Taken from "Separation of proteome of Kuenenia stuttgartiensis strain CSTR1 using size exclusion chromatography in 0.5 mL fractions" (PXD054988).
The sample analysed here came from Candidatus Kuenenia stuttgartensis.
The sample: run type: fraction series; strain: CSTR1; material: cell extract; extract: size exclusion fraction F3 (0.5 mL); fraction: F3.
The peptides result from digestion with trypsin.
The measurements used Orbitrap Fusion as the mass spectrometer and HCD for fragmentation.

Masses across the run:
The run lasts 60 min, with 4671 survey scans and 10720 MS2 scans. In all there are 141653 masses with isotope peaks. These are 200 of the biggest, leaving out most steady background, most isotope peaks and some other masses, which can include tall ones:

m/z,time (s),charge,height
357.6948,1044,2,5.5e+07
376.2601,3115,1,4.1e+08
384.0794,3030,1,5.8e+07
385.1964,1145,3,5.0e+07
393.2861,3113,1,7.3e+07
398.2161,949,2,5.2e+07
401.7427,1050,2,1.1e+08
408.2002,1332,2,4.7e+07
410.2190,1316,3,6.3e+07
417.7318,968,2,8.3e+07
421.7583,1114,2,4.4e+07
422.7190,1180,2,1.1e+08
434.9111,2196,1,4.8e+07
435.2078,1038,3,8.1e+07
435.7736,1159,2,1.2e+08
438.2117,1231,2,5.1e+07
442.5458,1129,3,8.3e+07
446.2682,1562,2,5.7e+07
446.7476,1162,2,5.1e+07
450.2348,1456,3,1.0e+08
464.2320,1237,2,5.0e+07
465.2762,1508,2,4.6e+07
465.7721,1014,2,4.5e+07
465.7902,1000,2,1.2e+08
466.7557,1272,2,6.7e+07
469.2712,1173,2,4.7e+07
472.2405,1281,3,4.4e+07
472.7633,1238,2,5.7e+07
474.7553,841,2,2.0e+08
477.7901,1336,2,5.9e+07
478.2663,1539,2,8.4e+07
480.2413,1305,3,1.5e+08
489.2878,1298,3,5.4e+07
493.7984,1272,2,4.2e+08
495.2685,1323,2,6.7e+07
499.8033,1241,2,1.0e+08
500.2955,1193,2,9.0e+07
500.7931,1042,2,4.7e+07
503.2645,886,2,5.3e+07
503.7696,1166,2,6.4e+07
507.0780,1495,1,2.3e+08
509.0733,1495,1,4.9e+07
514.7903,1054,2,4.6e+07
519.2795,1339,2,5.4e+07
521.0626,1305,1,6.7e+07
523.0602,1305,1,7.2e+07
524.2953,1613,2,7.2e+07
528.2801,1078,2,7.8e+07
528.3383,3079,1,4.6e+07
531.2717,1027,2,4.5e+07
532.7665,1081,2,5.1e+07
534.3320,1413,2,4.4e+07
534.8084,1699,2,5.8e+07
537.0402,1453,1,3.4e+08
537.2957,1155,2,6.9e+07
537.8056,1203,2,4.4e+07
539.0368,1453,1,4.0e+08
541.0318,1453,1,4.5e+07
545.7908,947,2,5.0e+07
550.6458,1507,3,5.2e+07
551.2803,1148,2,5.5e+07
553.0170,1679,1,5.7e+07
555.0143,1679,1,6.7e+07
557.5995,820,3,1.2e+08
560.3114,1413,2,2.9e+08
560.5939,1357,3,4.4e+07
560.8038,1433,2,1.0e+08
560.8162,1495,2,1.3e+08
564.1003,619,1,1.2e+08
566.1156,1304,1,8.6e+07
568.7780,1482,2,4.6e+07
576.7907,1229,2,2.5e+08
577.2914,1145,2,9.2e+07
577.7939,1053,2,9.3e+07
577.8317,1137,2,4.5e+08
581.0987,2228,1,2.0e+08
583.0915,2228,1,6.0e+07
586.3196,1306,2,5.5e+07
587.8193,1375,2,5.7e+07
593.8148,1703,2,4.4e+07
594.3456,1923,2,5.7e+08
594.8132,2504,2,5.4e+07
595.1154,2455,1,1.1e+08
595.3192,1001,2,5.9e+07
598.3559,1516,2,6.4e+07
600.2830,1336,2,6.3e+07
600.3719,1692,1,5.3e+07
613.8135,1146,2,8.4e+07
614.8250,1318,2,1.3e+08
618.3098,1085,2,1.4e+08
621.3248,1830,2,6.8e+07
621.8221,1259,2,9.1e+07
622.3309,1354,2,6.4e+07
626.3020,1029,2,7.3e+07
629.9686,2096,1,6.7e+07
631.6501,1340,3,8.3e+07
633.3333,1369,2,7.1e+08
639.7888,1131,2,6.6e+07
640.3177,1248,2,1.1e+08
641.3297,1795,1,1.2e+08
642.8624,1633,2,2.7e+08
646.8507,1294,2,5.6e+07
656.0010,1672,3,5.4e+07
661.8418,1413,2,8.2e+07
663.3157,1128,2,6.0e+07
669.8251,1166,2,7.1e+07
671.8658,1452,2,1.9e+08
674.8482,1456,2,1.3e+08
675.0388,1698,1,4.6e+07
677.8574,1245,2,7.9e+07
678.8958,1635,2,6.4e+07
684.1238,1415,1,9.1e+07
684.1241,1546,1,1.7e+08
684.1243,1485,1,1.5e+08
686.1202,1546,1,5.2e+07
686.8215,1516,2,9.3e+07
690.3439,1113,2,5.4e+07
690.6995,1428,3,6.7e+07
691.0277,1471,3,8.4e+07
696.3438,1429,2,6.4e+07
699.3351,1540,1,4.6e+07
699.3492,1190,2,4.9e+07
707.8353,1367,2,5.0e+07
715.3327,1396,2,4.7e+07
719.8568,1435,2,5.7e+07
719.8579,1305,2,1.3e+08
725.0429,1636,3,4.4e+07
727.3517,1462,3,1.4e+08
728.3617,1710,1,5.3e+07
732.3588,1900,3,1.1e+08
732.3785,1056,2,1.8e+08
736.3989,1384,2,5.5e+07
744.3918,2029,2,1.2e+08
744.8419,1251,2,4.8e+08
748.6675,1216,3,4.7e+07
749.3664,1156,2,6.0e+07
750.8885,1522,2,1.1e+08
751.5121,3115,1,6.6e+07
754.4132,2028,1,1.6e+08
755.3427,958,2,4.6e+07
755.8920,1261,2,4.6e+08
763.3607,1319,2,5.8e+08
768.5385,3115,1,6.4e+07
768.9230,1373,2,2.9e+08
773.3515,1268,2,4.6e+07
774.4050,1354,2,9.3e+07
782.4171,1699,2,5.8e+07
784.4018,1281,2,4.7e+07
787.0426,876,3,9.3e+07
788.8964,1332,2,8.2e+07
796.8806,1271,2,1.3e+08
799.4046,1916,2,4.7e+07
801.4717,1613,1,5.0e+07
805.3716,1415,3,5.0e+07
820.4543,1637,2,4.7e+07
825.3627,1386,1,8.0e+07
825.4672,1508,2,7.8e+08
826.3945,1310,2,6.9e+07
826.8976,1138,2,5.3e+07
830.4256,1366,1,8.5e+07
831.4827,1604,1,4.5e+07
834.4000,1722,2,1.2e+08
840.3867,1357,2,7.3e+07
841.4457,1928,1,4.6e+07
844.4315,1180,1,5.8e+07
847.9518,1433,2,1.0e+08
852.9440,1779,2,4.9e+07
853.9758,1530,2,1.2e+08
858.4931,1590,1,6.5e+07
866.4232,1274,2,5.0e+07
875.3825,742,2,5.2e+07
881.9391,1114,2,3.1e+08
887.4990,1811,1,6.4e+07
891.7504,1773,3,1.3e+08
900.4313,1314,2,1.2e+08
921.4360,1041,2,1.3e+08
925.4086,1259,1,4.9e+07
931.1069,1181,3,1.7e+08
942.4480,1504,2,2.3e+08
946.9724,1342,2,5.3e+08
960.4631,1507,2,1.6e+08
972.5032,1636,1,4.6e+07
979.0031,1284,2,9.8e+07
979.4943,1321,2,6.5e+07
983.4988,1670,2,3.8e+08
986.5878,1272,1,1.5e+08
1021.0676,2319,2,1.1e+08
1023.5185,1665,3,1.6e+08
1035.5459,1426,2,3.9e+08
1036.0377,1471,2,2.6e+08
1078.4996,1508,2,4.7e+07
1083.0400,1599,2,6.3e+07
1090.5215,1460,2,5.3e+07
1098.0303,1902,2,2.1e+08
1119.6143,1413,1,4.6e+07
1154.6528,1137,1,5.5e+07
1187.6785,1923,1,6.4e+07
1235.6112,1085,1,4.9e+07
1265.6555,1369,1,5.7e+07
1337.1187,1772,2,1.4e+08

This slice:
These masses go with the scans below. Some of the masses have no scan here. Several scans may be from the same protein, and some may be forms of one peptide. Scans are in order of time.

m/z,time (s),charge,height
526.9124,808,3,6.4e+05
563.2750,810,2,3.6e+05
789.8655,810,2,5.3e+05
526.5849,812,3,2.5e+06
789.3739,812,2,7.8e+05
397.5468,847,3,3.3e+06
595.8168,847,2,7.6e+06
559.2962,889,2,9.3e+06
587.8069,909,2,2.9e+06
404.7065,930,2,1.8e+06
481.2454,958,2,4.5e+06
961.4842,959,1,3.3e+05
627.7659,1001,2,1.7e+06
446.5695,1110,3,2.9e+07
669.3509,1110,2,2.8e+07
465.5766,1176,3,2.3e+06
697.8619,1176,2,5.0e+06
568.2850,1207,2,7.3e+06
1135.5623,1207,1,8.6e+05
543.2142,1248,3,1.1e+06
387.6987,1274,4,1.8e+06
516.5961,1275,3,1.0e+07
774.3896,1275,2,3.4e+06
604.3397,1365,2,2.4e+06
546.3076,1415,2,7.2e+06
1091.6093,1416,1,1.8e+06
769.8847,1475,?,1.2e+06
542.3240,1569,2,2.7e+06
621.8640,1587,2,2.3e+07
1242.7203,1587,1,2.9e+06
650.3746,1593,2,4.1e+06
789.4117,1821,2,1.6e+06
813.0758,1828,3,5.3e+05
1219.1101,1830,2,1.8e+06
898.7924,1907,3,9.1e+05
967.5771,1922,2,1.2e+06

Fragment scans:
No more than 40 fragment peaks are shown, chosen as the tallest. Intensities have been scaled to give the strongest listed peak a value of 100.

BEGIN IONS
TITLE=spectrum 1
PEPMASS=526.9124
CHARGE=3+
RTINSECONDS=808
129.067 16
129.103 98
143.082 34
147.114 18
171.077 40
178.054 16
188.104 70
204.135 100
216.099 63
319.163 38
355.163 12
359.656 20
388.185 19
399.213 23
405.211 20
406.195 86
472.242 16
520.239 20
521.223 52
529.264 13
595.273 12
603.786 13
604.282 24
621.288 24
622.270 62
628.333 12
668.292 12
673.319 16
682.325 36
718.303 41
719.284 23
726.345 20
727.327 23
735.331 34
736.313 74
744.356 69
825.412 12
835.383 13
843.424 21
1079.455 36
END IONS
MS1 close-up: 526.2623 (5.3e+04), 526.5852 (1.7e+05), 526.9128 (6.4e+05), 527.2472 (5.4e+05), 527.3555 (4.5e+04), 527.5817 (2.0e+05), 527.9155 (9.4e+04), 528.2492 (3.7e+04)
Peak labels:
y2 204.135
y1-H2O 129.103
y4 406.195
y7 736.313
a2 188.104
b7 744.356
b2 216.099
y6 622.270
y5 521.223
y7-H2O 718.303
y3 319.163
y10 1079.455
y13++ 682.325
y11++ 604.282
b7-NH3 727.327
y7-NH3 719.284
b8 843.424
b7-H2O 726.345
y7-H2O++ 359.656
y4-H2O 388.185
y1 147.114
y13-H2O++ 673.319
internal VKDE 472.242
y8 835.383
y11-H2O++ 595.273
b8-H2O 825.412
b4-NH3 355.163
Possible peptides: {"NTGVKDEVNTDSN[+0.9840]GK": 0.98}
From: Carboxypeptidase regulatory-like domain-containing protein (KsCSTR_27390, A0A6G7GRA5, Kuenenia stuttgartiensis)

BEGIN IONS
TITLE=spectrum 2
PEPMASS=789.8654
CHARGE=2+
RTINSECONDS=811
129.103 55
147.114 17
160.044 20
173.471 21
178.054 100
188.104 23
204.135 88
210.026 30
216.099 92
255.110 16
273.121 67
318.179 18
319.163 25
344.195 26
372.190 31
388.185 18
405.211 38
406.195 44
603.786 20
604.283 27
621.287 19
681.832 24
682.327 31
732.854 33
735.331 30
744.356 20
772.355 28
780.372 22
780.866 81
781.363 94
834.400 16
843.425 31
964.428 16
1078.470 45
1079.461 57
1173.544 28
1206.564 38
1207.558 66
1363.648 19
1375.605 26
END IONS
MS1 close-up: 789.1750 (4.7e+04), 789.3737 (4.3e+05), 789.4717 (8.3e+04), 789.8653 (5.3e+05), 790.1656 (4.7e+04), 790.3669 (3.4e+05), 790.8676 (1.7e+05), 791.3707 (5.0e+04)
Same neutral mass as scan 1, at another charge and at about the same time. Shared peaks include that scan's b8, y1, y2, y3, y4, y10, y11++ and y13++.
Peak labels:
precursor-NH3++ 781.363
b2 216.099
y2 204.135
precursor-H2O++ 780.866
b3 273.121
y11 1207.558
y10 1079.461
y1-H2O 129.103
y4 406.195
y14++ 732.854
b8 843.425
y13++ 682.327
b4 372.190
b11 1173.544
y11++ 604.283
a4 344.195
b13 1375.605
y3 319.163
a2 188.104
b7 744.356
y13 1363.648
y4-H2O 388.185
y1 147.114
b3-H2O 255.110
y9 964.428
Possible peptides: {"NTGVKDEVNTDSN[+0.9840]GK": 0.90}
From: Carboxypeptidase regulatory-like domain-containing protein (KsCSTR_27390, A0A6G7GRA5, Kuenenia stuttgartiensis)

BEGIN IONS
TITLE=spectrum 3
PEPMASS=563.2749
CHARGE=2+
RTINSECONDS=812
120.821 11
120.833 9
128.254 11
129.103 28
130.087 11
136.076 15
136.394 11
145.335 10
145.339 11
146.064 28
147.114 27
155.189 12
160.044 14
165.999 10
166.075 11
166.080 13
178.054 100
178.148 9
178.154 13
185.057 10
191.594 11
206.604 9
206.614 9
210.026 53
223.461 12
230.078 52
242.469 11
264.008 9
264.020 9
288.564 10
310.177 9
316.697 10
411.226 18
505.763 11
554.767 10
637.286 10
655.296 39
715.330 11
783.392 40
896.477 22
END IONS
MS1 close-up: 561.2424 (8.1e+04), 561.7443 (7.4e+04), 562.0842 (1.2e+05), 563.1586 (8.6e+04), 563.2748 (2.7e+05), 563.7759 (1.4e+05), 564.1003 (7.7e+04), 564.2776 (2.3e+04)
Peak labels:
b2 230.078
y6 783.392
y5 655.296
y1-H2O 129.103
y1 147.114
y7 896.477
y3 411.226
imm. Y 136.076
y8++ 505.763
y1-NH3 130.087
b6 715.330
y5-H2O 637.286
precursor-NH3++ 554.767
y2 310.177
Possible peptides: {"DNLKEDTYK": 0.99}
From: Carboxypeptidase regulatory-like domain-containing protein (KsCSTR_27390, A0A6G7GRA5, Kuenenia stuttgartiensis)

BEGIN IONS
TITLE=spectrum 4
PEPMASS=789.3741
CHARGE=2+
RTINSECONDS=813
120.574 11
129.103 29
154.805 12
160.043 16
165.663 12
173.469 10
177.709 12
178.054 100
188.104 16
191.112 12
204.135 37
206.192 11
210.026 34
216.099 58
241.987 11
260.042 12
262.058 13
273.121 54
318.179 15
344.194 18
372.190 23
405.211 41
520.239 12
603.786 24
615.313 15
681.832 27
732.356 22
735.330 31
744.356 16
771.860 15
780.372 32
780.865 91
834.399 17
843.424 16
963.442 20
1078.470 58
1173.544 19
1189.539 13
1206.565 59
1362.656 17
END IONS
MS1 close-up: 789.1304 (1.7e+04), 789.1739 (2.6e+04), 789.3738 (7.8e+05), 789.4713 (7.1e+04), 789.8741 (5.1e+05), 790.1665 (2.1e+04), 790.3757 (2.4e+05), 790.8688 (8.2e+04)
Relative to scan 1, this peptide measures about 0.98 Da lighter. Shared peaks include that scan's b2, b7, b8 and y2. Shifted by that mass: that scan's y3 to 318.179, y4 to 405.211, y5 to 520.239, y7 to 735.330, y8 to 834.399.
Peak labels:
precursor-NH3++ 780.865
y11 1206.565
y10 1078.470
b2 216.099
b3 273.121
y4 405.211
y2 204.135
precursor-H2O++ 780.372
y7 735.330
y1-H2O 129.103
y13++ 681.832
y11++ 603.786
b4 372.190
y14++ 732.356
y9 963.442
b11 1173.544
a4 344.194
y8 834.399
y13 1362.656
a2 188.104
b8 843.424
b7 744.356
y3 318.179
b6 615.313
y11-NH3 1189.539
y5 520.239
Possible peptides: {"NTGVKDEVNTDSNGK": 0.99}
From: Carboxypeptidase regulatory-like domain-containing protein (KsCSTR_27390, A0A6G7GRA5, Kuenenia stuttgartiensis)

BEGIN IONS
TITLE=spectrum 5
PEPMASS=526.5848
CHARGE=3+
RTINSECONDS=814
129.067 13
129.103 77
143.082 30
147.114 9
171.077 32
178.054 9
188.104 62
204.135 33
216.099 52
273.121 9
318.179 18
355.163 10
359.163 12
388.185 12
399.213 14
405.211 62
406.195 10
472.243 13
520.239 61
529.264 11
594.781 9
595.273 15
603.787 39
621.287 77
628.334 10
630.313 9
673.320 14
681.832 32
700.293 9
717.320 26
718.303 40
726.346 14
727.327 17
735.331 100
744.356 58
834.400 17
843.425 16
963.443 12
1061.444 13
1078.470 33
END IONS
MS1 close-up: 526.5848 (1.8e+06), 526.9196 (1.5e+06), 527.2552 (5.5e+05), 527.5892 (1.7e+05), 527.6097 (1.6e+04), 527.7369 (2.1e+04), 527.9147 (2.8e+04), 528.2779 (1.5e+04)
The same neutral mass as scan 4, at another charge and at about the same time. Recurring here: that scan's y4, y5, y7, y8, y9, y10, y11++ and y13++.
Peak labels:
y7 735.331
y1-H2O 129.103
y6 621.287
a2 188.104
y4 405.211
y5 520.239
b7 744.356
b2 216.099
y7-NH3 718.303
y11++ 603.787
y2 204.135
y10 1078.470
y13++ 681.832
y7-H2O 717.320
y3 318.179
b7-NH3 727.327
y8 834.400
b8 843.425
y11-NH3++ 595.273
b7-H2O 726.346
y13-NH3++ 673.320
y10-NH3 1061.444
internal VKDE 472.243
y7-H2O++ 359.163
y9 963.443
y4-NH3 388.185
b4-NH3 355.163
y11-H2O++ 594.781
b3 273.121
y1 147.114
Possible peptides: {"NTGVKDEVNTDSNGK": 0.99}
From: Carboxypeptidase regulatory-like domain-containing protein (KsCSTR_27390, A0A6G7GRA5, Kuenenia stuttgartiensis)

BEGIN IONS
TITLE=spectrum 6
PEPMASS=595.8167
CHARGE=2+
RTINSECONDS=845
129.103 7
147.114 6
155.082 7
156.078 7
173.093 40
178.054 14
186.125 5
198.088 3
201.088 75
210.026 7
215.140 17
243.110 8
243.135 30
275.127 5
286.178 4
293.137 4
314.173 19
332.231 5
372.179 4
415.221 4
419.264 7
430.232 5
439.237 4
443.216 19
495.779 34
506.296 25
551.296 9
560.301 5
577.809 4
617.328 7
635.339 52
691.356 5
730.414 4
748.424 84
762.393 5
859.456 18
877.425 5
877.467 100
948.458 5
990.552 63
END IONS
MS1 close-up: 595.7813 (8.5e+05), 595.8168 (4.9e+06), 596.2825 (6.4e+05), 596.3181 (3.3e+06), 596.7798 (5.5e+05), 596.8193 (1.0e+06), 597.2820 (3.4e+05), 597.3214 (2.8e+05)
Peak labels:
y8 877.467
y7 748.424
b2 201.088
y9 990.552
y6 635.339
a2 173.093
y9++ 495.779
internal EI 243.135
y5 506.296
b3 314.173
b4 443.216
y8-H2O 859.456
internal EI-CO 215.140
y10-H2O++ 551.296
y6-H2O 617.328
y4 419.264
y1-H2O 129.103
y1 147.114
y3 332.231
y10++ 560.301
internal GK 186.125
y8-H2O++ 430.232
a4 415.221
internal EIE 372.179
y8++ 439.237
a3 286.178
y7-H2O 730.414
Possible peptides: {"AEIEIESSGKK": 0.99}
From: Carboxypeptidase regulatory-like domain-containing protein (KsCSTR_27390, A0A6G7GRA5, Kuenenia stuttgartiensis)

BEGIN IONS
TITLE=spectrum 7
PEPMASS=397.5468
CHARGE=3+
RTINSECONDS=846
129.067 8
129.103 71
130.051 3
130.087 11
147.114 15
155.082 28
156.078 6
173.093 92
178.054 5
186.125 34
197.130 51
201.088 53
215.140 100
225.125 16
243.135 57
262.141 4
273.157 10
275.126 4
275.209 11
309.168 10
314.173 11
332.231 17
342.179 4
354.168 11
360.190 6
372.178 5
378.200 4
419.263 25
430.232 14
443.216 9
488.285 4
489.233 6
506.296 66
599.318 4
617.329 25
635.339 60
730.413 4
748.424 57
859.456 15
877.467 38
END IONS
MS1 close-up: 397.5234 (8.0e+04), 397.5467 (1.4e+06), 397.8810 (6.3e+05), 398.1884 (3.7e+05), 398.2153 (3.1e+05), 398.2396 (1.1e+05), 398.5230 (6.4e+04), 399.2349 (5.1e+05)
Same neutral mass as scan 6, at another charge and at about the same time. Recurring here: that scan's b4, y1, y3, y4, y5, y6, y7 and y8.
Peak labels:
internal EI-CO 215.140
a2 173.093
y1-H2O 129.103
y5 506.296
y6 635.339
internal EI 243.135
y7 748.424
b2 201.088
y8 877.467
internal GK 186.125
y4 419.263
y6-H2O 617.329
y3 332.231
internal EI-H2O 225.125
y8-H2O 859.456
y1 147.114
y8-H2O++ 430.232
internal EIE-H2O 354.168
y1-NH3 130.087
y2 275.209
b3 314.173
internal SGK 273.157
y6-H2O++ 309.168
b4 443.216
internal SSGK 360.190
internal EIE 372.178
y5-H2O 488.285
y7-H2O 730.413
Possible peptides: {"AEIEIESSGKK": 0.99}
From: Carboxypeptidase regulatory-like domain-containing protein (KsCSTR_27390, A0A6G7GRA5, Kuenenia stuttgartiensis)

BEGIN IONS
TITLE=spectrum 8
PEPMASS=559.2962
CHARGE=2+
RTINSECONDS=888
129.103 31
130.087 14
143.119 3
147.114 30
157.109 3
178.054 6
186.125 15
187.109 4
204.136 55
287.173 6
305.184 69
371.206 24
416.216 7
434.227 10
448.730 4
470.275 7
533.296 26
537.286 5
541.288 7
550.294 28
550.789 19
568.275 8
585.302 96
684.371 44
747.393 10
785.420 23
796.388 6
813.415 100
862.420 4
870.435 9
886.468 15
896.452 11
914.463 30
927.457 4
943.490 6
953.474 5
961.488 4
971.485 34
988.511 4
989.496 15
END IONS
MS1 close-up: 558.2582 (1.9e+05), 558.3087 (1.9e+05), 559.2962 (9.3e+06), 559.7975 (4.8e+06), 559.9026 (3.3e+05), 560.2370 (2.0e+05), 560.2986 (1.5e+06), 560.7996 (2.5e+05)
Peak labels:
b7 813.415
b5 585.302
y3 305.184
y2 204.136
b6 684.371
b9 971.485
y1-H2O 129.103
b8 914.463
y1 147.114
precursor-H2O++ 550.294
y5 533.296
b3 371.206
a7 785.420
precursor-NH3++ 550.789
y2-H2O 186.125
a8 886.468
y1-NH3 130.087
b8-H2O 896.452
y4 434.227
y7 747.393
b5-NH3 568.275
b4 470.275
y4-H2O 416.216
a9 943.490
y3-H2O 287.173
b7-NH3 796.388
b9-H2O 953.474
b8-H2O++ 448.730
y8 862.420
y2-NH3 187.109
y9 961.488
Possible peptides: {"RVDVDVETGK": 0.99}
From: Formate--tetrahydrofolate ligase (ftsH, Q1PUK7, Kuenenia stuttgartiensis)

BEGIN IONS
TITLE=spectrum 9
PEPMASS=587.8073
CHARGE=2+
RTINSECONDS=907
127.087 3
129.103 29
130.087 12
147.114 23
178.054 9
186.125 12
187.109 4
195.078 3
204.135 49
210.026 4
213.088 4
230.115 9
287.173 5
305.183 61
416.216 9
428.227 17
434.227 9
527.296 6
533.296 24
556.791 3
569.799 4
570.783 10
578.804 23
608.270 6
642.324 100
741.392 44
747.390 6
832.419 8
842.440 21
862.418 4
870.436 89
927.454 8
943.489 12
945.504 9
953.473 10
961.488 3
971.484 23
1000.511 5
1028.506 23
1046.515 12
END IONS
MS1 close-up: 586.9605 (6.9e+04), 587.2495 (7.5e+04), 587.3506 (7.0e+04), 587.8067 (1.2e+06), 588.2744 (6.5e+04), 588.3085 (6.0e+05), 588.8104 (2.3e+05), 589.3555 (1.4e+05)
Relative to scan 8, this peptide measures about 57.02 Da heavier. Recurring here: scan 8's y1, y2, y3, y4, y5, y7, y8 and y9. Moved by the same mass: that scan's b3 to 428.227, b4 to 527.296, b5 to 642.324, b6 to 741.392, b7 to 870.436.
Peak labels:
b5 642.324
b7 870.436
y3 305.183
y2 204.135
b6 741.392
y1-H2O 129.103
y5 533.296
b8 971.484
y1 147.114
b9 1028.506
precursor-H2O++ 578.804
a7 842.440
b3 428.227
a8 943.489
y1-NH3 130.087
y2-H2O 186.125
b8-H2O 953.473
y4 434.227
y4-H2O 416.216
b4 527.296
y7 747.390
a9 1000.511
y3-H2O 287.173
y8 862.418
y2-NH3 187.109
y9 961.488
Possible peptides: {"[+57.0215]-RVDVDVETGK": 0.85}
From: Formate--tetrahydrofolate ligase (ftsH, Q1PUK7, Kuenenia stuttgartiensis)

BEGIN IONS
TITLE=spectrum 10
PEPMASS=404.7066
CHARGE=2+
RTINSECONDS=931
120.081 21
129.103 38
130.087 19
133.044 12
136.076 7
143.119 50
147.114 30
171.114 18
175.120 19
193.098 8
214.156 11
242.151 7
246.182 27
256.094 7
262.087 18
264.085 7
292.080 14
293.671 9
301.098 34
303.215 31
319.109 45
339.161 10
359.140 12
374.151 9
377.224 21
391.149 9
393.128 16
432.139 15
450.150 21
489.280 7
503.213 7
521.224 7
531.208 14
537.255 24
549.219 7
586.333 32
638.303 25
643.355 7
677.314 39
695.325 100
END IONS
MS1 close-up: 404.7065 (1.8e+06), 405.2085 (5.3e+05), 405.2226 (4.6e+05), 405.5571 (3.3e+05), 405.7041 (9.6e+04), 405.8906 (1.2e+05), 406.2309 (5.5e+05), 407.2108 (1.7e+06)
Peak labels:
y6 695.325
a2 143.119
internal GTC[+57.0215] 319.109
y6-H2O 677.314
y1-H2O 129.103
internal GTC[+57.0215]-H2O 301.098
y1 147.114
y2 246.182
y5 638.303
y4 537.255
y3 377.224
internal GTC[+57.0215]M 450.150
y1-NH3 130.087
b2 171.114
internal TC[+57.0215] 262.087
internal TC[+57.0215]M 393.128
internal C[+57.0215]M 292.080
imm. C(cam) 133.044
y6-H2O++ 339.161
internal C[+57.0215]MV 391.149
internal C[+57.0215]M-CO 264.085
Possible peptides: {"LGTC[+57.0215]MVK": 0.99}
From: Formate--tetrahydrofolate ligase (ftsH, Q1PUK7, Kuenenia stuttgartiensis)

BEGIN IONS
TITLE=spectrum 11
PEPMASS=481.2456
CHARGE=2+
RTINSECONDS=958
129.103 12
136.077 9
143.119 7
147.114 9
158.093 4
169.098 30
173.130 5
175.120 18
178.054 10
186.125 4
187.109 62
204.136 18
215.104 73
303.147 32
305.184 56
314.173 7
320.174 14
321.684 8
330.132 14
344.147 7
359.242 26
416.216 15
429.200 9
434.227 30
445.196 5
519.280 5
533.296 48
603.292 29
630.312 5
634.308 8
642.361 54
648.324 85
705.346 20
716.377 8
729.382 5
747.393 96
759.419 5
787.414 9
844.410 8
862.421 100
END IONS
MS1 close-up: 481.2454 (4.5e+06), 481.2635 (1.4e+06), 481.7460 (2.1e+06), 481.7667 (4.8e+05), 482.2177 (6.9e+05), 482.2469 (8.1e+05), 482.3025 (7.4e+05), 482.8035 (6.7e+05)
Relative to scan 8, this peptide measures about 156.10 Da lighter. The peaks in common include scan 8's y1, y2, y3, y4, y5, y7 and y8. Moved by the same mass: scan 8's b3 to 215.104 (b2 here), b4 to 314.173 (b3 here), b5 to 429.200 (b4 here).
Peak labels:
y8 862.421
y7 747.393
y6 648.324
b2 215.104
a2 187.109
y3 305.184
y5 533.296
y4 434.227
y2 204.136
y4-H2O 416.216
internal DVD 330.132
y1-H2O 129.103
b4 429.200
y1 147.114
y8-H2O 844.410
internal DVE 344.147
b3 314.173
y6-H2O 630.312
internal DVET 445.196
y7-H2O 729.382
y2-H2O 186.125
Possible peptides: {"VDVDVETGK": 0.99}
From: Formate--tetrahydrofolate ligase (ftsH, Q1PUK7, Kuenenia stuttgartiensis)

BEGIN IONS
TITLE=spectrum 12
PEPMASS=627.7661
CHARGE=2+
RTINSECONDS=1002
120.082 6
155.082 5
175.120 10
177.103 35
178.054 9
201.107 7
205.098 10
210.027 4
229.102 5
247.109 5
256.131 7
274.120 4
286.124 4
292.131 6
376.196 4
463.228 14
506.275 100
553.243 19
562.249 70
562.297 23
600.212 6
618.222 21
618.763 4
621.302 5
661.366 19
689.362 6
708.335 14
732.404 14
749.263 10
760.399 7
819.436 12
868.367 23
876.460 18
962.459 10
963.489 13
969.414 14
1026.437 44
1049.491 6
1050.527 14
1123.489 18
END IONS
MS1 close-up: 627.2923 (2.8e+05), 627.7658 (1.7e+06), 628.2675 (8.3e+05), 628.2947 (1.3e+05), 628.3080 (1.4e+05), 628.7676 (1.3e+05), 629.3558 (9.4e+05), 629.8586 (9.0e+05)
Peak labels:
y4 506.275
y10++ 562.249
y9 1026.437
y7 868.367
internal PGTC[+57.0215]SD 618.222
y10-H2O++ 553.243
y10 1123.489
y6 708.335
y8 969.414
y1 175.120
b7 749.263
internal PGT 256.131
a2 201.107
internal PG 155.082
y5 621.302
b2 229.102
b3 286.124
precursor-H2O++ 618.763
Possible peptides: {"MPGTC[+57.0215]SDPAYR": 0.99}
From: Formate--tetrahydrofolate ligase (ftsH, Q1PUK7, Kuenenia stuttgartiensis)

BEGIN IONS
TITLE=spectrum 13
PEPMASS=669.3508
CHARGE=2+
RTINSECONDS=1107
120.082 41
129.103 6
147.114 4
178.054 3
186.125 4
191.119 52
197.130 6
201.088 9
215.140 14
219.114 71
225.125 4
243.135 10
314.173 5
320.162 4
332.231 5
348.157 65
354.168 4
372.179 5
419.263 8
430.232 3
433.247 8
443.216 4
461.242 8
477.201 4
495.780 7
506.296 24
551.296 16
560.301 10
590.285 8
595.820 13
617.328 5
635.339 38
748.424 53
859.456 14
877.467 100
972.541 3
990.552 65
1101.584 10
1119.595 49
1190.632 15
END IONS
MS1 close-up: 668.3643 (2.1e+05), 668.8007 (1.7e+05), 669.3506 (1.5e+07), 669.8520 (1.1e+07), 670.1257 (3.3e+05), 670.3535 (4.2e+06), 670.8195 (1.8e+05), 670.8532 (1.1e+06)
Against scan 6, the neutral mass is about 147.07 Da heavier. Shared peaks include scan 6's y4, y5, y6, y7, y8, y9, y9++ and y10++. Shifted by that mass: that scan's b2 to 348.157 (b3 here), b3 to 461.242 (b4 here), b4 to 590.285 (b5 here).
Peak labels:
y8 877.467
b2 219.114
y9 990.552
b3 348.157
y7 748.424
a2 191.119
y10 1119.595
imm. F 120.082
y6 635.339
y5 506.296
y10-H2O++ 551.296
y11 1190.632
y8-H2O 859.456
internal EI-CO 215.140
y11++ 595.820
internal EI 243.135
y10-H2O 1101.584
y10++ 560.301
internal AE 201.088
b4 461.242
a4 433.247
y4 419.263
b5 590.285
y9++ 495.780
y1-H2O 129.103
y3 332.231
y6-H2O 617.328
internal EIE 372.179
internal AEI 314.173
internal EIE-H2O 354.168
a3 320.162
y1 147.114
internal EI-H2O 225.125
internal GK 186.125
internal AEIE 443.216
y8-H2O++ 430.232
y9-H2O 972.541
Possible peptides: {"FAEIEIESSGKK": 0.99}
From: Carboxypeptidase regulatory-like domain-containing protein (KsCSTR_27390, A0A6G7GRA5, Kuenenia stuttgartiensis)

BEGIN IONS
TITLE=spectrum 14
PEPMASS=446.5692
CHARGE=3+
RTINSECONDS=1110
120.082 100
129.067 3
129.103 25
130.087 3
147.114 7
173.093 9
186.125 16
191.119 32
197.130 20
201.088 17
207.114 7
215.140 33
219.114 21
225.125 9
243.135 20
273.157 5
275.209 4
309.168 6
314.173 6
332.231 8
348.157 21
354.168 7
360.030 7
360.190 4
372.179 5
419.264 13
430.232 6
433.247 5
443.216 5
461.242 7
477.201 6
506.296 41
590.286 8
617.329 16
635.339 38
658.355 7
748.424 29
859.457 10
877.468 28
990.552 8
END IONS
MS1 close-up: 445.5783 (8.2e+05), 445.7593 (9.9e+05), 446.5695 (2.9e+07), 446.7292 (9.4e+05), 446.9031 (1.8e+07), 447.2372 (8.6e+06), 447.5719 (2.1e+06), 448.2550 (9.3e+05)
The same neutral mass as scan 13, in a different charge state and at about the same time. Shared peaks include scan 13's y1, y3, y4, y5, y6, y7, y8 and y9.
Peak labels:
imm. F 120.082
y5 506.296
y6 635.339
internal EI-CO 215.140
a2 191.119
y7 748.424
y8 877.468
y1-H2O 129.103
b3 348.157
b2 219.114
internal EI 243.135
internal AE 201.088
internal GK 186.125
y6-H2O 617.329
y4 419.264
y8-H2O 859.457
internal EI-H2O 225.125
internal AE-CO 173.093
y9 990.552
y3 332.231
b5 590.286
b4 461.242
internal EIE-H2O 354.168
y1 147.114
y6-H2O++ 309.168
internal AEI 314.173
y8-H2O++ 430.232
internal AEIE 443.216
a4 433.247
internal EIE 372.179
internal SGK 273.157
y2 275.209
internal SSGK 360.190
y1-NH3 130.087
Possible peptides: {"FAEIEIESSGKK": 0.99}
From: Carboxypeptidase regulatory-like domain-containing protein (KsCSTR_27390, A0A6G7GRA5, Kuenenia stuttgartiensis)

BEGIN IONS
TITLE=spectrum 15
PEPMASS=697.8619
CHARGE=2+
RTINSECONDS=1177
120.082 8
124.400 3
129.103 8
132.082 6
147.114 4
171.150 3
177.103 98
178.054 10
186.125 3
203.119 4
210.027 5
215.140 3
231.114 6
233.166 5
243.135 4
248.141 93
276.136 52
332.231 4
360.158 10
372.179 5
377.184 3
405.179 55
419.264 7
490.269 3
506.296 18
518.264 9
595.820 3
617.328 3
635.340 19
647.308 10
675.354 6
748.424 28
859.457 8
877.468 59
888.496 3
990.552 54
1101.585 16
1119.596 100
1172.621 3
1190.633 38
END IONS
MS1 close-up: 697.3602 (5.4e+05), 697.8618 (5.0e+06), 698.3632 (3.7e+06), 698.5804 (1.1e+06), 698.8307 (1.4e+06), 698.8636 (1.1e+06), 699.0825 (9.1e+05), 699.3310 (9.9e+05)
Against scan 13, the neutral mass is about 57.02 Da heavier. Shared peaks include that scan's y5, y6, y7, y8, y9, y10, y11 and y11++. Moved by the same mass: that scan's b2 to 276.136, b3 to 405.179, b4 to 518.264, b5 to 647.308.
Peak labels:
y10 1119.596
a1 177.103
a2 248.141
y8 877.468
b3 405.179
y9 990.552
b2 276.136
y11 1190.633
y7 748.424
y6 635.340
y5 506.296
y10-H2O 1101.585
b5 647.308
b4 518.264
y8-H2O 859.457
y1-H2O 129.103
imm. F 120.082
y4 419.264
internal EIE 372.179
y3 332.231
internal EI 243.135
y1 147.114
internal GK 186.125
internal EI-CO 215.140
a4 490.269
a3 377.184
y11++ 595.820
y6-H2O 617.328
y11-H2O 1172.621
Possible peptides: {"[+57.0215]-FAEIEIESSGKK": 0.85}
From: Carboxypeptidase regulatory-like domain-containing protein (KsCSTR_27390, A0A6G7GRA5, Kuenenia stuttgartiensis)

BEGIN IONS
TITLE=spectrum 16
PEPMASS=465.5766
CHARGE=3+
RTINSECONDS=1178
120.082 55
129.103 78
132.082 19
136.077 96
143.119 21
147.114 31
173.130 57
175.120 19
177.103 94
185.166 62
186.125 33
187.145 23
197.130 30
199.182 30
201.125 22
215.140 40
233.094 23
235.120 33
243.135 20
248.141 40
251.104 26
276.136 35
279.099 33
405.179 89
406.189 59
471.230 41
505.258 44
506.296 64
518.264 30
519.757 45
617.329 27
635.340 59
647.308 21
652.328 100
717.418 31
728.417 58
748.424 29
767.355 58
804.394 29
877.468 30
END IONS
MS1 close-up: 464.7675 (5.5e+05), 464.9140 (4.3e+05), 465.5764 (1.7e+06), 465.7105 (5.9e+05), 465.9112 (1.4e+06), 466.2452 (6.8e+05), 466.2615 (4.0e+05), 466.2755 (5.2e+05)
The same neutral mass as scan 15, in a different charge state and at about the same time. The peaks in common include that scan's b3, b4, b5, y1, y5, y6, y7 and y8.
Peak labels:
a1 177.103
b3 405.179
y1-H2O 129.103
y5 506.296
y6 635.340
imm. F 120.082
a2 248.141
b2 276.136
y1 147.114
b4 518.264
y8 877.468
y7 748.424
y6-H2O 617.329
b5 647.308
Possible peptides: {"[+57.0215]-FAEIEIESSGKK": 0.70}
From: Carboxypeptidase regulatory-like domain-containing protein (KsCSTR_27390, A0A6G7GRA5, Kuenenia stuttgartiensis), if the peptide is right

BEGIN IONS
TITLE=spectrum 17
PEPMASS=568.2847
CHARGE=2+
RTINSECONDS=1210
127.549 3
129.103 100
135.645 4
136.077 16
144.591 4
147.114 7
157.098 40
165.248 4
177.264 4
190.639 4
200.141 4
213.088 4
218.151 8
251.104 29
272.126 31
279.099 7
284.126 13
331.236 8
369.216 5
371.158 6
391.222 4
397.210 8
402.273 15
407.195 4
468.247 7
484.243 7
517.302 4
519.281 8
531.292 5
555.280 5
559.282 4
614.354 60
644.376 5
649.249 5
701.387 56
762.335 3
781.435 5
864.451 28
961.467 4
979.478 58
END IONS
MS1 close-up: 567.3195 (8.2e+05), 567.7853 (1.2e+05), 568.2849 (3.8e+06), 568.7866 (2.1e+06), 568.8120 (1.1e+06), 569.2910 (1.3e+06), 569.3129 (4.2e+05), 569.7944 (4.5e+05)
Peak labels:
a2 129.103
y6 614.354
y9 979.478
y7 701.387
b2 157.098
b3 272.126
internal YS 251.104
y8 864.451
imm. Y 136.077
y4 402.273
internal PDA 284.126
internal PDAL 397.210
y2 218.151
y3 331.236
internal PDALA 468.247
y1 147.114
internal DY 279.099
internal SPDA 371.158
internal PD 213.088
y9-H2O 961.467
y5 517.302
y2-H2O 200.141
precursor-H2O++ 559.282
Possible peptides: {"GVDYSPDALAK": 0.99}
From: Formate--tetrahydrofolate ligase (ftsH, Q1PUK7, Kuenenia stuttgartiensis)

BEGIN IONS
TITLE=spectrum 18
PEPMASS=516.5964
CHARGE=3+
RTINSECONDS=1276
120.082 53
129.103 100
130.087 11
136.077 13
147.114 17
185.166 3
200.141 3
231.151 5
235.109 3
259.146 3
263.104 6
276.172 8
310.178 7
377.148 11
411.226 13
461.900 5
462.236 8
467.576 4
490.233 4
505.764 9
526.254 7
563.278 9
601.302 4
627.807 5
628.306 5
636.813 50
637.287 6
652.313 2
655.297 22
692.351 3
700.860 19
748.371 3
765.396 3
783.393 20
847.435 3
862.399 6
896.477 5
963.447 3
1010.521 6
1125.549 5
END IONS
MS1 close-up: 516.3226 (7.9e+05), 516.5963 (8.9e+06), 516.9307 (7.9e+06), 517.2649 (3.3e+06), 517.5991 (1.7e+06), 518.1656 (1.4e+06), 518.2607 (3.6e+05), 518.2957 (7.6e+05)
Against scan 3, this peptide measures about 422.23 Da heavier. Recurring here: that scan's y1, y2, y3, y5, y6, y7 and y8++. Shifted by that mass: scan 3's b2 to 652.313 (b5 here).
Peak labels:
y1-H2O 129.103
imm. F 120.082
y10++ 636.813
y5 655.297
y6 783.393
y11++ 700.860
y1 147.114
y3 411.226
imm. Y 136.077
y1-NH3 130.087
internal FDN 377.148
y9++ 563.278
y8++ 505.764
b2 276.172
y2 310.178
y4 526.254
internal FD 263.104
y5-H2O 637.287
y8 1010.521
y7 896.477
y9 1125.549
y10-H2O++ isotope 628.306
y10-H2O++ 627.807
internal FDNL 490.233
y11+++ 467.576
b2-NH3 259.146
internal FD-CO 235.109
y11-NH3++ 692.351
b6 765.396
b6-NH3 748.371
b5 652.313
Possible peptides: {"FKFDNLKEDTYK": 0.99}
From: Carboxypeptidase regulatory-like domain-containing protein (KsCSTR_27390, A0A6G7GRA5, Kuenenia stuttgartiensis)

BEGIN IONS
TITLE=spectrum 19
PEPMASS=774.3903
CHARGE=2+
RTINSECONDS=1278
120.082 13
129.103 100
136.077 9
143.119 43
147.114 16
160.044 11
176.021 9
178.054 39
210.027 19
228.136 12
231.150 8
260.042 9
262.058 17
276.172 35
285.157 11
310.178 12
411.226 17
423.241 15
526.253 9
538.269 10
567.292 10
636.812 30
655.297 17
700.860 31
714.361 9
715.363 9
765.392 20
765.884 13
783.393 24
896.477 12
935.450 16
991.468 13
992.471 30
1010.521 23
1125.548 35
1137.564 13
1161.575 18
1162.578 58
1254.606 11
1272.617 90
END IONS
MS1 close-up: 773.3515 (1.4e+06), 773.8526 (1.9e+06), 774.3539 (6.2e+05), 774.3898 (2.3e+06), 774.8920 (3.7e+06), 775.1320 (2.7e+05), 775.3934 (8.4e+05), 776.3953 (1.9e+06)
Same neutral mass as scan 18, at another charge and at about the same time. Recurring here: that scan's y4, y5, y6, y7, y8, y9, y10++ and y11++.
Peak labels:
y1-H2O 129.103
y10 1272.617
y9 1125.548
b2 276.172
y11++ 700.860
y10++ 636.812
y6 783.393
y8 1010.521
b6 765.392
y3 411.226
y5 655.297
y1 147.114
b3 423.241
precursor-NH3++ 765.884
b9 1137.564
imm. F 120.082
y7 896.477
y2 310.178
internal NL 228.136
y10-H2O 1254.606
b4 538.269
y4 526.253
imm. Y 136.077
Possible peptides: {"FKFDNLKEDTYK": 0.99}
From: Carboxypeptidase regulatory-like domain-containing protein (KsCSTR_27390, A0A6G7GRA5, Kuenenia stuttgartiensis)

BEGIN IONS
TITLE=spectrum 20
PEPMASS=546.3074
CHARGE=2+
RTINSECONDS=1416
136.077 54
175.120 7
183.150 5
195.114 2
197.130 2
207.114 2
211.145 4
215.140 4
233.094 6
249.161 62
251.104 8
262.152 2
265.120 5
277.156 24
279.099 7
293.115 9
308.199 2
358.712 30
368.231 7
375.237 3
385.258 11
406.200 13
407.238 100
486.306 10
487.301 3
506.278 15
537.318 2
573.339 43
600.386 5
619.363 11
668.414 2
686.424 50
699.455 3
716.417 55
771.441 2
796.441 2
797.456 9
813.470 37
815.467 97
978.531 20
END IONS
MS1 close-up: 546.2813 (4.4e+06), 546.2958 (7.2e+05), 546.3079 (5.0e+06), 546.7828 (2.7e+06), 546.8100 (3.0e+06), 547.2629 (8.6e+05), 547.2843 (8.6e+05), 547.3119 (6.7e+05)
Peak labels:
y7 815.467
a2 249.161
imm. Y 136.077
y6 686.424
y5 573.339
b2 277.156
y8 978.531
b3 406.200
y3 385.258
y4 486.306
y7-H2O 797.456
internal YE 293.115
y1 175.120
y3-NH3 368.231
internal PL-CO 183.150
internal YE-CO 265.120
internal PL 211.145
y6-H2O 668.414
Possible peptides: {"LYELSTPLR": 0.99}
From: Formate--tetrahydrofolate ligase (ftsH, Q1PUK7, Kuenenia stuttgartiensis)

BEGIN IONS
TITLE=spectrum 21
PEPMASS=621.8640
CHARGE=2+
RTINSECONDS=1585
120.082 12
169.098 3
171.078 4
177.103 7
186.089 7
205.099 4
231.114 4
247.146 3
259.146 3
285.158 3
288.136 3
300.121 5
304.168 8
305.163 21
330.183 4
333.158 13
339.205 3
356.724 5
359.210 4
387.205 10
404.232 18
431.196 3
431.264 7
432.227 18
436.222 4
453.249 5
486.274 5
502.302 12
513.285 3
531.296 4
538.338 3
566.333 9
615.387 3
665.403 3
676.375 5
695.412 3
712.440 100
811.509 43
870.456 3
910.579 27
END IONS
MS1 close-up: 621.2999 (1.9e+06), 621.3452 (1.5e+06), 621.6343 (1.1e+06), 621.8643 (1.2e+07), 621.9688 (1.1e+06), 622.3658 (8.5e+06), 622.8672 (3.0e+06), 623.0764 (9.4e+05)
Peak labels:
y7 712.440
y8 811.509
y9 910.579
a4 305.163
a5 404.232
b5 432.227
b4 333.158
imm. F 120.082
y5 502.302
internal PIAGNI 566.333
internal GFV 304.168
b3 186.089
y4 431.264
internal GF-CO 177.103
internal PIAGN 453.249
y7++ 356.724
b6 531.296
internal GF 205.099
internal PIAG 339.205
b6-H2O 513.285
internal GNI 285.158
y6 615.387
y7-NH3 695.412
internal FV 247.146
Possible peptides: {"GAGFVVPIAGNIK": 0.99}
From: Formate--tetrahydrofolate ligase (ftsH, Q1PUK7, Kuenenia stuttgartiensis)

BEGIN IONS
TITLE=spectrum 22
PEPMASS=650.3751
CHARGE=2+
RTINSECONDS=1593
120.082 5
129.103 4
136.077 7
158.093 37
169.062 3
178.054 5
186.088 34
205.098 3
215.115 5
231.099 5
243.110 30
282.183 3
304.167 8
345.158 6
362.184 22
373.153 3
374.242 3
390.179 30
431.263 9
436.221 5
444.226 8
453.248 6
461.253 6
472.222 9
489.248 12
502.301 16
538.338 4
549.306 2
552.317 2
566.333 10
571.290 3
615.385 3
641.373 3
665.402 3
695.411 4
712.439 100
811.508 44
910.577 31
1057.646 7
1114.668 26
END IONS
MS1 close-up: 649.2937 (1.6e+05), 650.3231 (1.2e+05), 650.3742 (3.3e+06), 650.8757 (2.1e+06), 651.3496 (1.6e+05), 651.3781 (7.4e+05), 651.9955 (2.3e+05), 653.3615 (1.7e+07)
Against scan 21, this peptide measures about 57.02 Da heavier. Shared peaks include that scan's y4, y5, y6, y7, y8 and y9. Shifted by that mass: scan 21's b3 to 243.110, b4 to 390.179, b5 to 489.248.
Peak labels:
y7 712.439
y8 811.508
a2 158.093
b2 186.088
y9 910.577
b4 390.179
b3 243.110
y11 1114.668
a4 362.184
y5 502.301
b5 489.248
internal PIAGNI 566.333
y4 431.263
internal GFV 304.167
y10 1057.646
internal PIAGN 453.248
a5 461.253
imm. F 120.082
a3 215.115
y1-H2O 129.103
y7-NH3 695.411
precursor-H2O++ 641.373
internal GF 205.098
y3 374.242
y6 615.385
internal PIA 282.183
Possible peptides: {"[+57.0215]-GAGFVVPIAGNIK": 0.50}
From: Formate--tetrahydrofolate ligase (ftsH, Q1PUK7, Kuenenia stuttgartiensis), if the peptide is right

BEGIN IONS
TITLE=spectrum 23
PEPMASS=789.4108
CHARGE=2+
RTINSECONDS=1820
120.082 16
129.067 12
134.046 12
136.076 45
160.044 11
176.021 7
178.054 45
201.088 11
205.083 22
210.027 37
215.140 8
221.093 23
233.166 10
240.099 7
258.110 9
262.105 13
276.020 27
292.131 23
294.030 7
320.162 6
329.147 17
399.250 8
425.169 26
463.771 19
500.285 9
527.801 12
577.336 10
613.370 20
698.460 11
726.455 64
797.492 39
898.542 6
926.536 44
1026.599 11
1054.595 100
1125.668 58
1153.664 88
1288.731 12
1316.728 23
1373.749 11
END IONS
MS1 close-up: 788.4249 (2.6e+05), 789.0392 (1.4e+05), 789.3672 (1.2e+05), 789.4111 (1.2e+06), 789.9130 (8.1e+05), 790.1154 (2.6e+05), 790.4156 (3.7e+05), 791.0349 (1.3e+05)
Peak labels:
b9 1054.595
b10 1153.664
b6 726.455
a10 1125.668
imm. Y 136.076
b8 926.536
b7 797.492
y4 425.169
b11 1316.728
internal YG 221.093
internal YGA 292.131
y2 205.083
b5 613.370
b8++ 463.771
internal AEQ 329.147
y3 262.105
internal GA 129.067
b9++ 527.801
y1 134.046
a11 1288.731
b12 1373.749
a6 698.460
internal AE 201.088
a9 1026.599
b10++ 577.336
b4 500.285
internal EQ 258.110
b7++ 399.250
internal EQ-H2O 240.099
internal VYG 320.162
a8 898.542
Possible peptides: {"TRIELIAEQVYGAD": 0.99}
From: Formate--tetrahydrofolate ligase (ftsH, Q1PUK7, Kuenenia stuttgartiensis)

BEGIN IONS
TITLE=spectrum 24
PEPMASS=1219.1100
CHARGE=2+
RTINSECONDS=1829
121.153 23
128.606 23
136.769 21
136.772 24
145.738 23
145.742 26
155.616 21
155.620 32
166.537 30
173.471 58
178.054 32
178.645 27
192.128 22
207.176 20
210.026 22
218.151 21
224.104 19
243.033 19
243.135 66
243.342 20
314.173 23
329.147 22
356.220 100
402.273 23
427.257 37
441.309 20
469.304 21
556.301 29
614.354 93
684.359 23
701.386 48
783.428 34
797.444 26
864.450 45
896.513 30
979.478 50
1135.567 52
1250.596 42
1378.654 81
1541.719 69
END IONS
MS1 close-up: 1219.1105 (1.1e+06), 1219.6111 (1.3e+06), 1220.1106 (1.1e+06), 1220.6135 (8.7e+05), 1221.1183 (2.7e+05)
Relative to scan 17, this peptide measures about 1301.65 Da heavier. Recurring here: scan 17's y2, y4, y6, y7, y8 and y9.
Peak labels:
b3 356.220
y6 614.354
y14 1378.654
y15 1541.719
b2 243.135
y11 1135.567
y9 979.478
y7 701.386
y8 864.450
y12 1250.596
internal ELIA 427.257
b8 896.513
b7 797.444
y4 402.273
internal IAE 314.173
y7-NH3 684.359
internal AEQ 329.147
b4 469.304
y2 218.151
a4 441.309
Possible peptides: {"IELIAEQVYGADGVDYSPDALAK": 0.99}
From: Formate--tetrahydrofolate ligase (ftsH, Q1PUK7, Kuenenia stuttgartiensis)

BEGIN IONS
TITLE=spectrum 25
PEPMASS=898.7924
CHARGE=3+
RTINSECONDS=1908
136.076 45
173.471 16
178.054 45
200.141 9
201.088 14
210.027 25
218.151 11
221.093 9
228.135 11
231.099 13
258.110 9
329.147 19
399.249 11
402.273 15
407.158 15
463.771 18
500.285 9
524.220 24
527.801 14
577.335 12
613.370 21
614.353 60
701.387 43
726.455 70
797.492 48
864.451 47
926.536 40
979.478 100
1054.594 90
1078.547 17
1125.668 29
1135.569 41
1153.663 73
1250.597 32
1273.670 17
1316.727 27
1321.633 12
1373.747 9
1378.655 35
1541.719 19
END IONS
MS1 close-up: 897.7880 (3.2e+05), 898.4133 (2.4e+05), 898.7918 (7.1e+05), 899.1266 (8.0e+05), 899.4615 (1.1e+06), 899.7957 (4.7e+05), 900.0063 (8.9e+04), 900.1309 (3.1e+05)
Relative to scan 24, this peptide measures about 257.15 Da heavier. Shared peaks include scan 24's y6, y7, y8, y9, y11, y12, y14 and y15. Moved by the same mass: that scan's b2 to 500.285 (b4 here), b3 to 613.370 (b5 here), b4 to 726.455 (b6 here), b7 to 1054.594 (b9 here), b8 to 1153.663 (b10 here).
Peak labels:
y9 979.478
b9 1054.594
b10 1153.663
b6 726.455
y6 614.353
b7 797.492
y8 864.451
imm. Y 136.076
y7 701.387
y11 1135.569
b8 926.536
y14 1378.655
y12 1250.597
a10 1125.668
b11 1316.727
b5 613.370
internal AEQ 329.147
y15 1541.719
b8++ 463.771
y10 1078.547
y4 402.273
internal YGAD 407.158
b9++ 527.801
internal AE 201.088
b10++ 577.335
y13 1321.633
y2 218.151
internal QV 228.135
b7++ 399.249
b4 500.285
internal EQ 258.110
b12 1373.747
internal YG 221.093
y2-H2O 200.141
Possible peptides: {"TRIELIAEQVYGADGVDYSPDALAK": 0.99}
From: Formate--tetrahydrofolate ligase (ftsH, Q1PUK7, Kuenenia stuttgartiensis)

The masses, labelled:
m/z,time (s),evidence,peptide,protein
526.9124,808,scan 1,NTGVKDEVNTDSN[+0.9840]GK,Carboxypeptidase regulatory-like domain-containing protein (A0A6G7GRA5)
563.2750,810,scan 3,DNLKEDTYK,Carboxypeptidase regulatory-like domain-containing protein (A0A6G7GRA5)
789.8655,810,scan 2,NTGVKDEVNTDSN[+0.9840]GK,Carboxypeptidase regulatory-like domain-containing protein (A0A6G7GRA5)
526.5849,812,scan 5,NTGVKDEVNTDSNGK,Carboxypeptidase regulatory-like domain-containing protein (A0A6G7GRA5)
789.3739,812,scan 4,NTGVKDEVNTDSNGK,Carboxypeptidase regulatory-like domain-containing protein (A0A6G7GRA5)
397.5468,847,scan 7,AEIEIESSGKK,Carboxypeptidase regulatory-like domain-containing protein (A0A6G7GRA5)
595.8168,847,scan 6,AEIEIESSGKK,Carboxypeptidase regulatory-like domain-containing protein (A0A6G7GRA5)
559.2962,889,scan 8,RVDVDVETGK,ftsH
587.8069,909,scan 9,[+57.0215]-RVDVDVETGK,ftsH
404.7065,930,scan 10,LGTC[+57.0215]MVK,ftsH
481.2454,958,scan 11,VDVDVETGK,ftsH
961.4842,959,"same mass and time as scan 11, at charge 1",VDVDVETGK,ftsH
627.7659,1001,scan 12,MPGTC[+57.0215]SDPAYR,ftsH
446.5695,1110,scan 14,FAEIEIESSGKK,Carboxypeptidase regulatory-like domain-containing protein (A0A6G7GRA5)
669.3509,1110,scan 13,FAEIEIESSGKK,Carboxypeptidase regulatory-like domain-containing protein (A0A6G7GRA5)
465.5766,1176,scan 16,[+57.0215]-FAEIEIESSGKK (uncertain),"Carboxypeptidase regulatory-like domain-containing protein (A0A6G7GRA5), if the peptide is right"
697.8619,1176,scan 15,[+57.0215]-FAEIEIESSGKK,Carboxypeptidase regulatory-like domain-containing protein (A0A6G7GRA5)
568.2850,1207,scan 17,GVDYSPDALAK,ftsH
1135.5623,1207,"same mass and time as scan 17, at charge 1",GVDYSPDALAK,ftsH
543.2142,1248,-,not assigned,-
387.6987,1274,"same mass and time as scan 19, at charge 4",FKFDNLKEDTYK,Carboxypeptidase regulatory-like domain-containing protein (A0A6G7GRA5)
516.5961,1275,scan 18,FKFDNLKEDTYK,Carboxypeptidase regulatory-like domain-containing protein (A0A6G7GRA5)
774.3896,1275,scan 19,FKFDNLKEDTYK,Carboxypeptidase regulatory-like domain-containing protein (A0A6G7GRA5)
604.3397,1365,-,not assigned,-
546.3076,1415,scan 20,LYELSTPLR,ftsH
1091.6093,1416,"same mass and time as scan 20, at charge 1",LYELSTPLR,ftsH
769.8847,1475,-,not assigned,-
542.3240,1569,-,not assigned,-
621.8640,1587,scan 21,GAGFVVPIAGNIK,ftsH
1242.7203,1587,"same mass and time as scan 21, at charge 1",GAGFVVPIAGNIK,ftsH
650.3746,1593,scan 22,[+57.0215]-GAGFVVPIAGNIK (uncertain),"ftsH, if the peptide is right"
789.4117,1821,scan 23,TRIELIAEQVYGAD,ftsH
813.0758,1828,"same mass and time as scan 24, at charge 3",IELIAEQVYGADGVDYSPDALAK,ftsH
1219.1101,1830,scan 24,IELIAEQVYGADGVDYSPDALAK,ftsH
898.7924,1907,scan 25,TRIELIAEQVYGADGVDYSPDALAK,ftsH
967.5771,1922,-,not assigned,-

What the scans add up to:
- Scans 1, 2, 3, 4, 5, 6, 7, 13, 14, 15, 18 and 19: 5 peptides of Carboxypeptidase regulatory-like domain-containing protein (KsCSTR_27390, A0A6G7GRA5, Kuenenia stuttgartiensis). These scans cover residues 74-100 and 124-135 of its 135 residues. Scan 16 may belong here too.
- Scans 8, 9, 10, 11, 12, 17, 20, 21, 23, 24 and 25: 10 peptides of Formate--tetrahydrofolate ligase (ftsH, Q1PUK7, Kuenenia stuttgartiensis). These scans cover residues 466-499, 512-518, 548-560 and 562-582 of its 587 residues. Scan 22 may belong here too.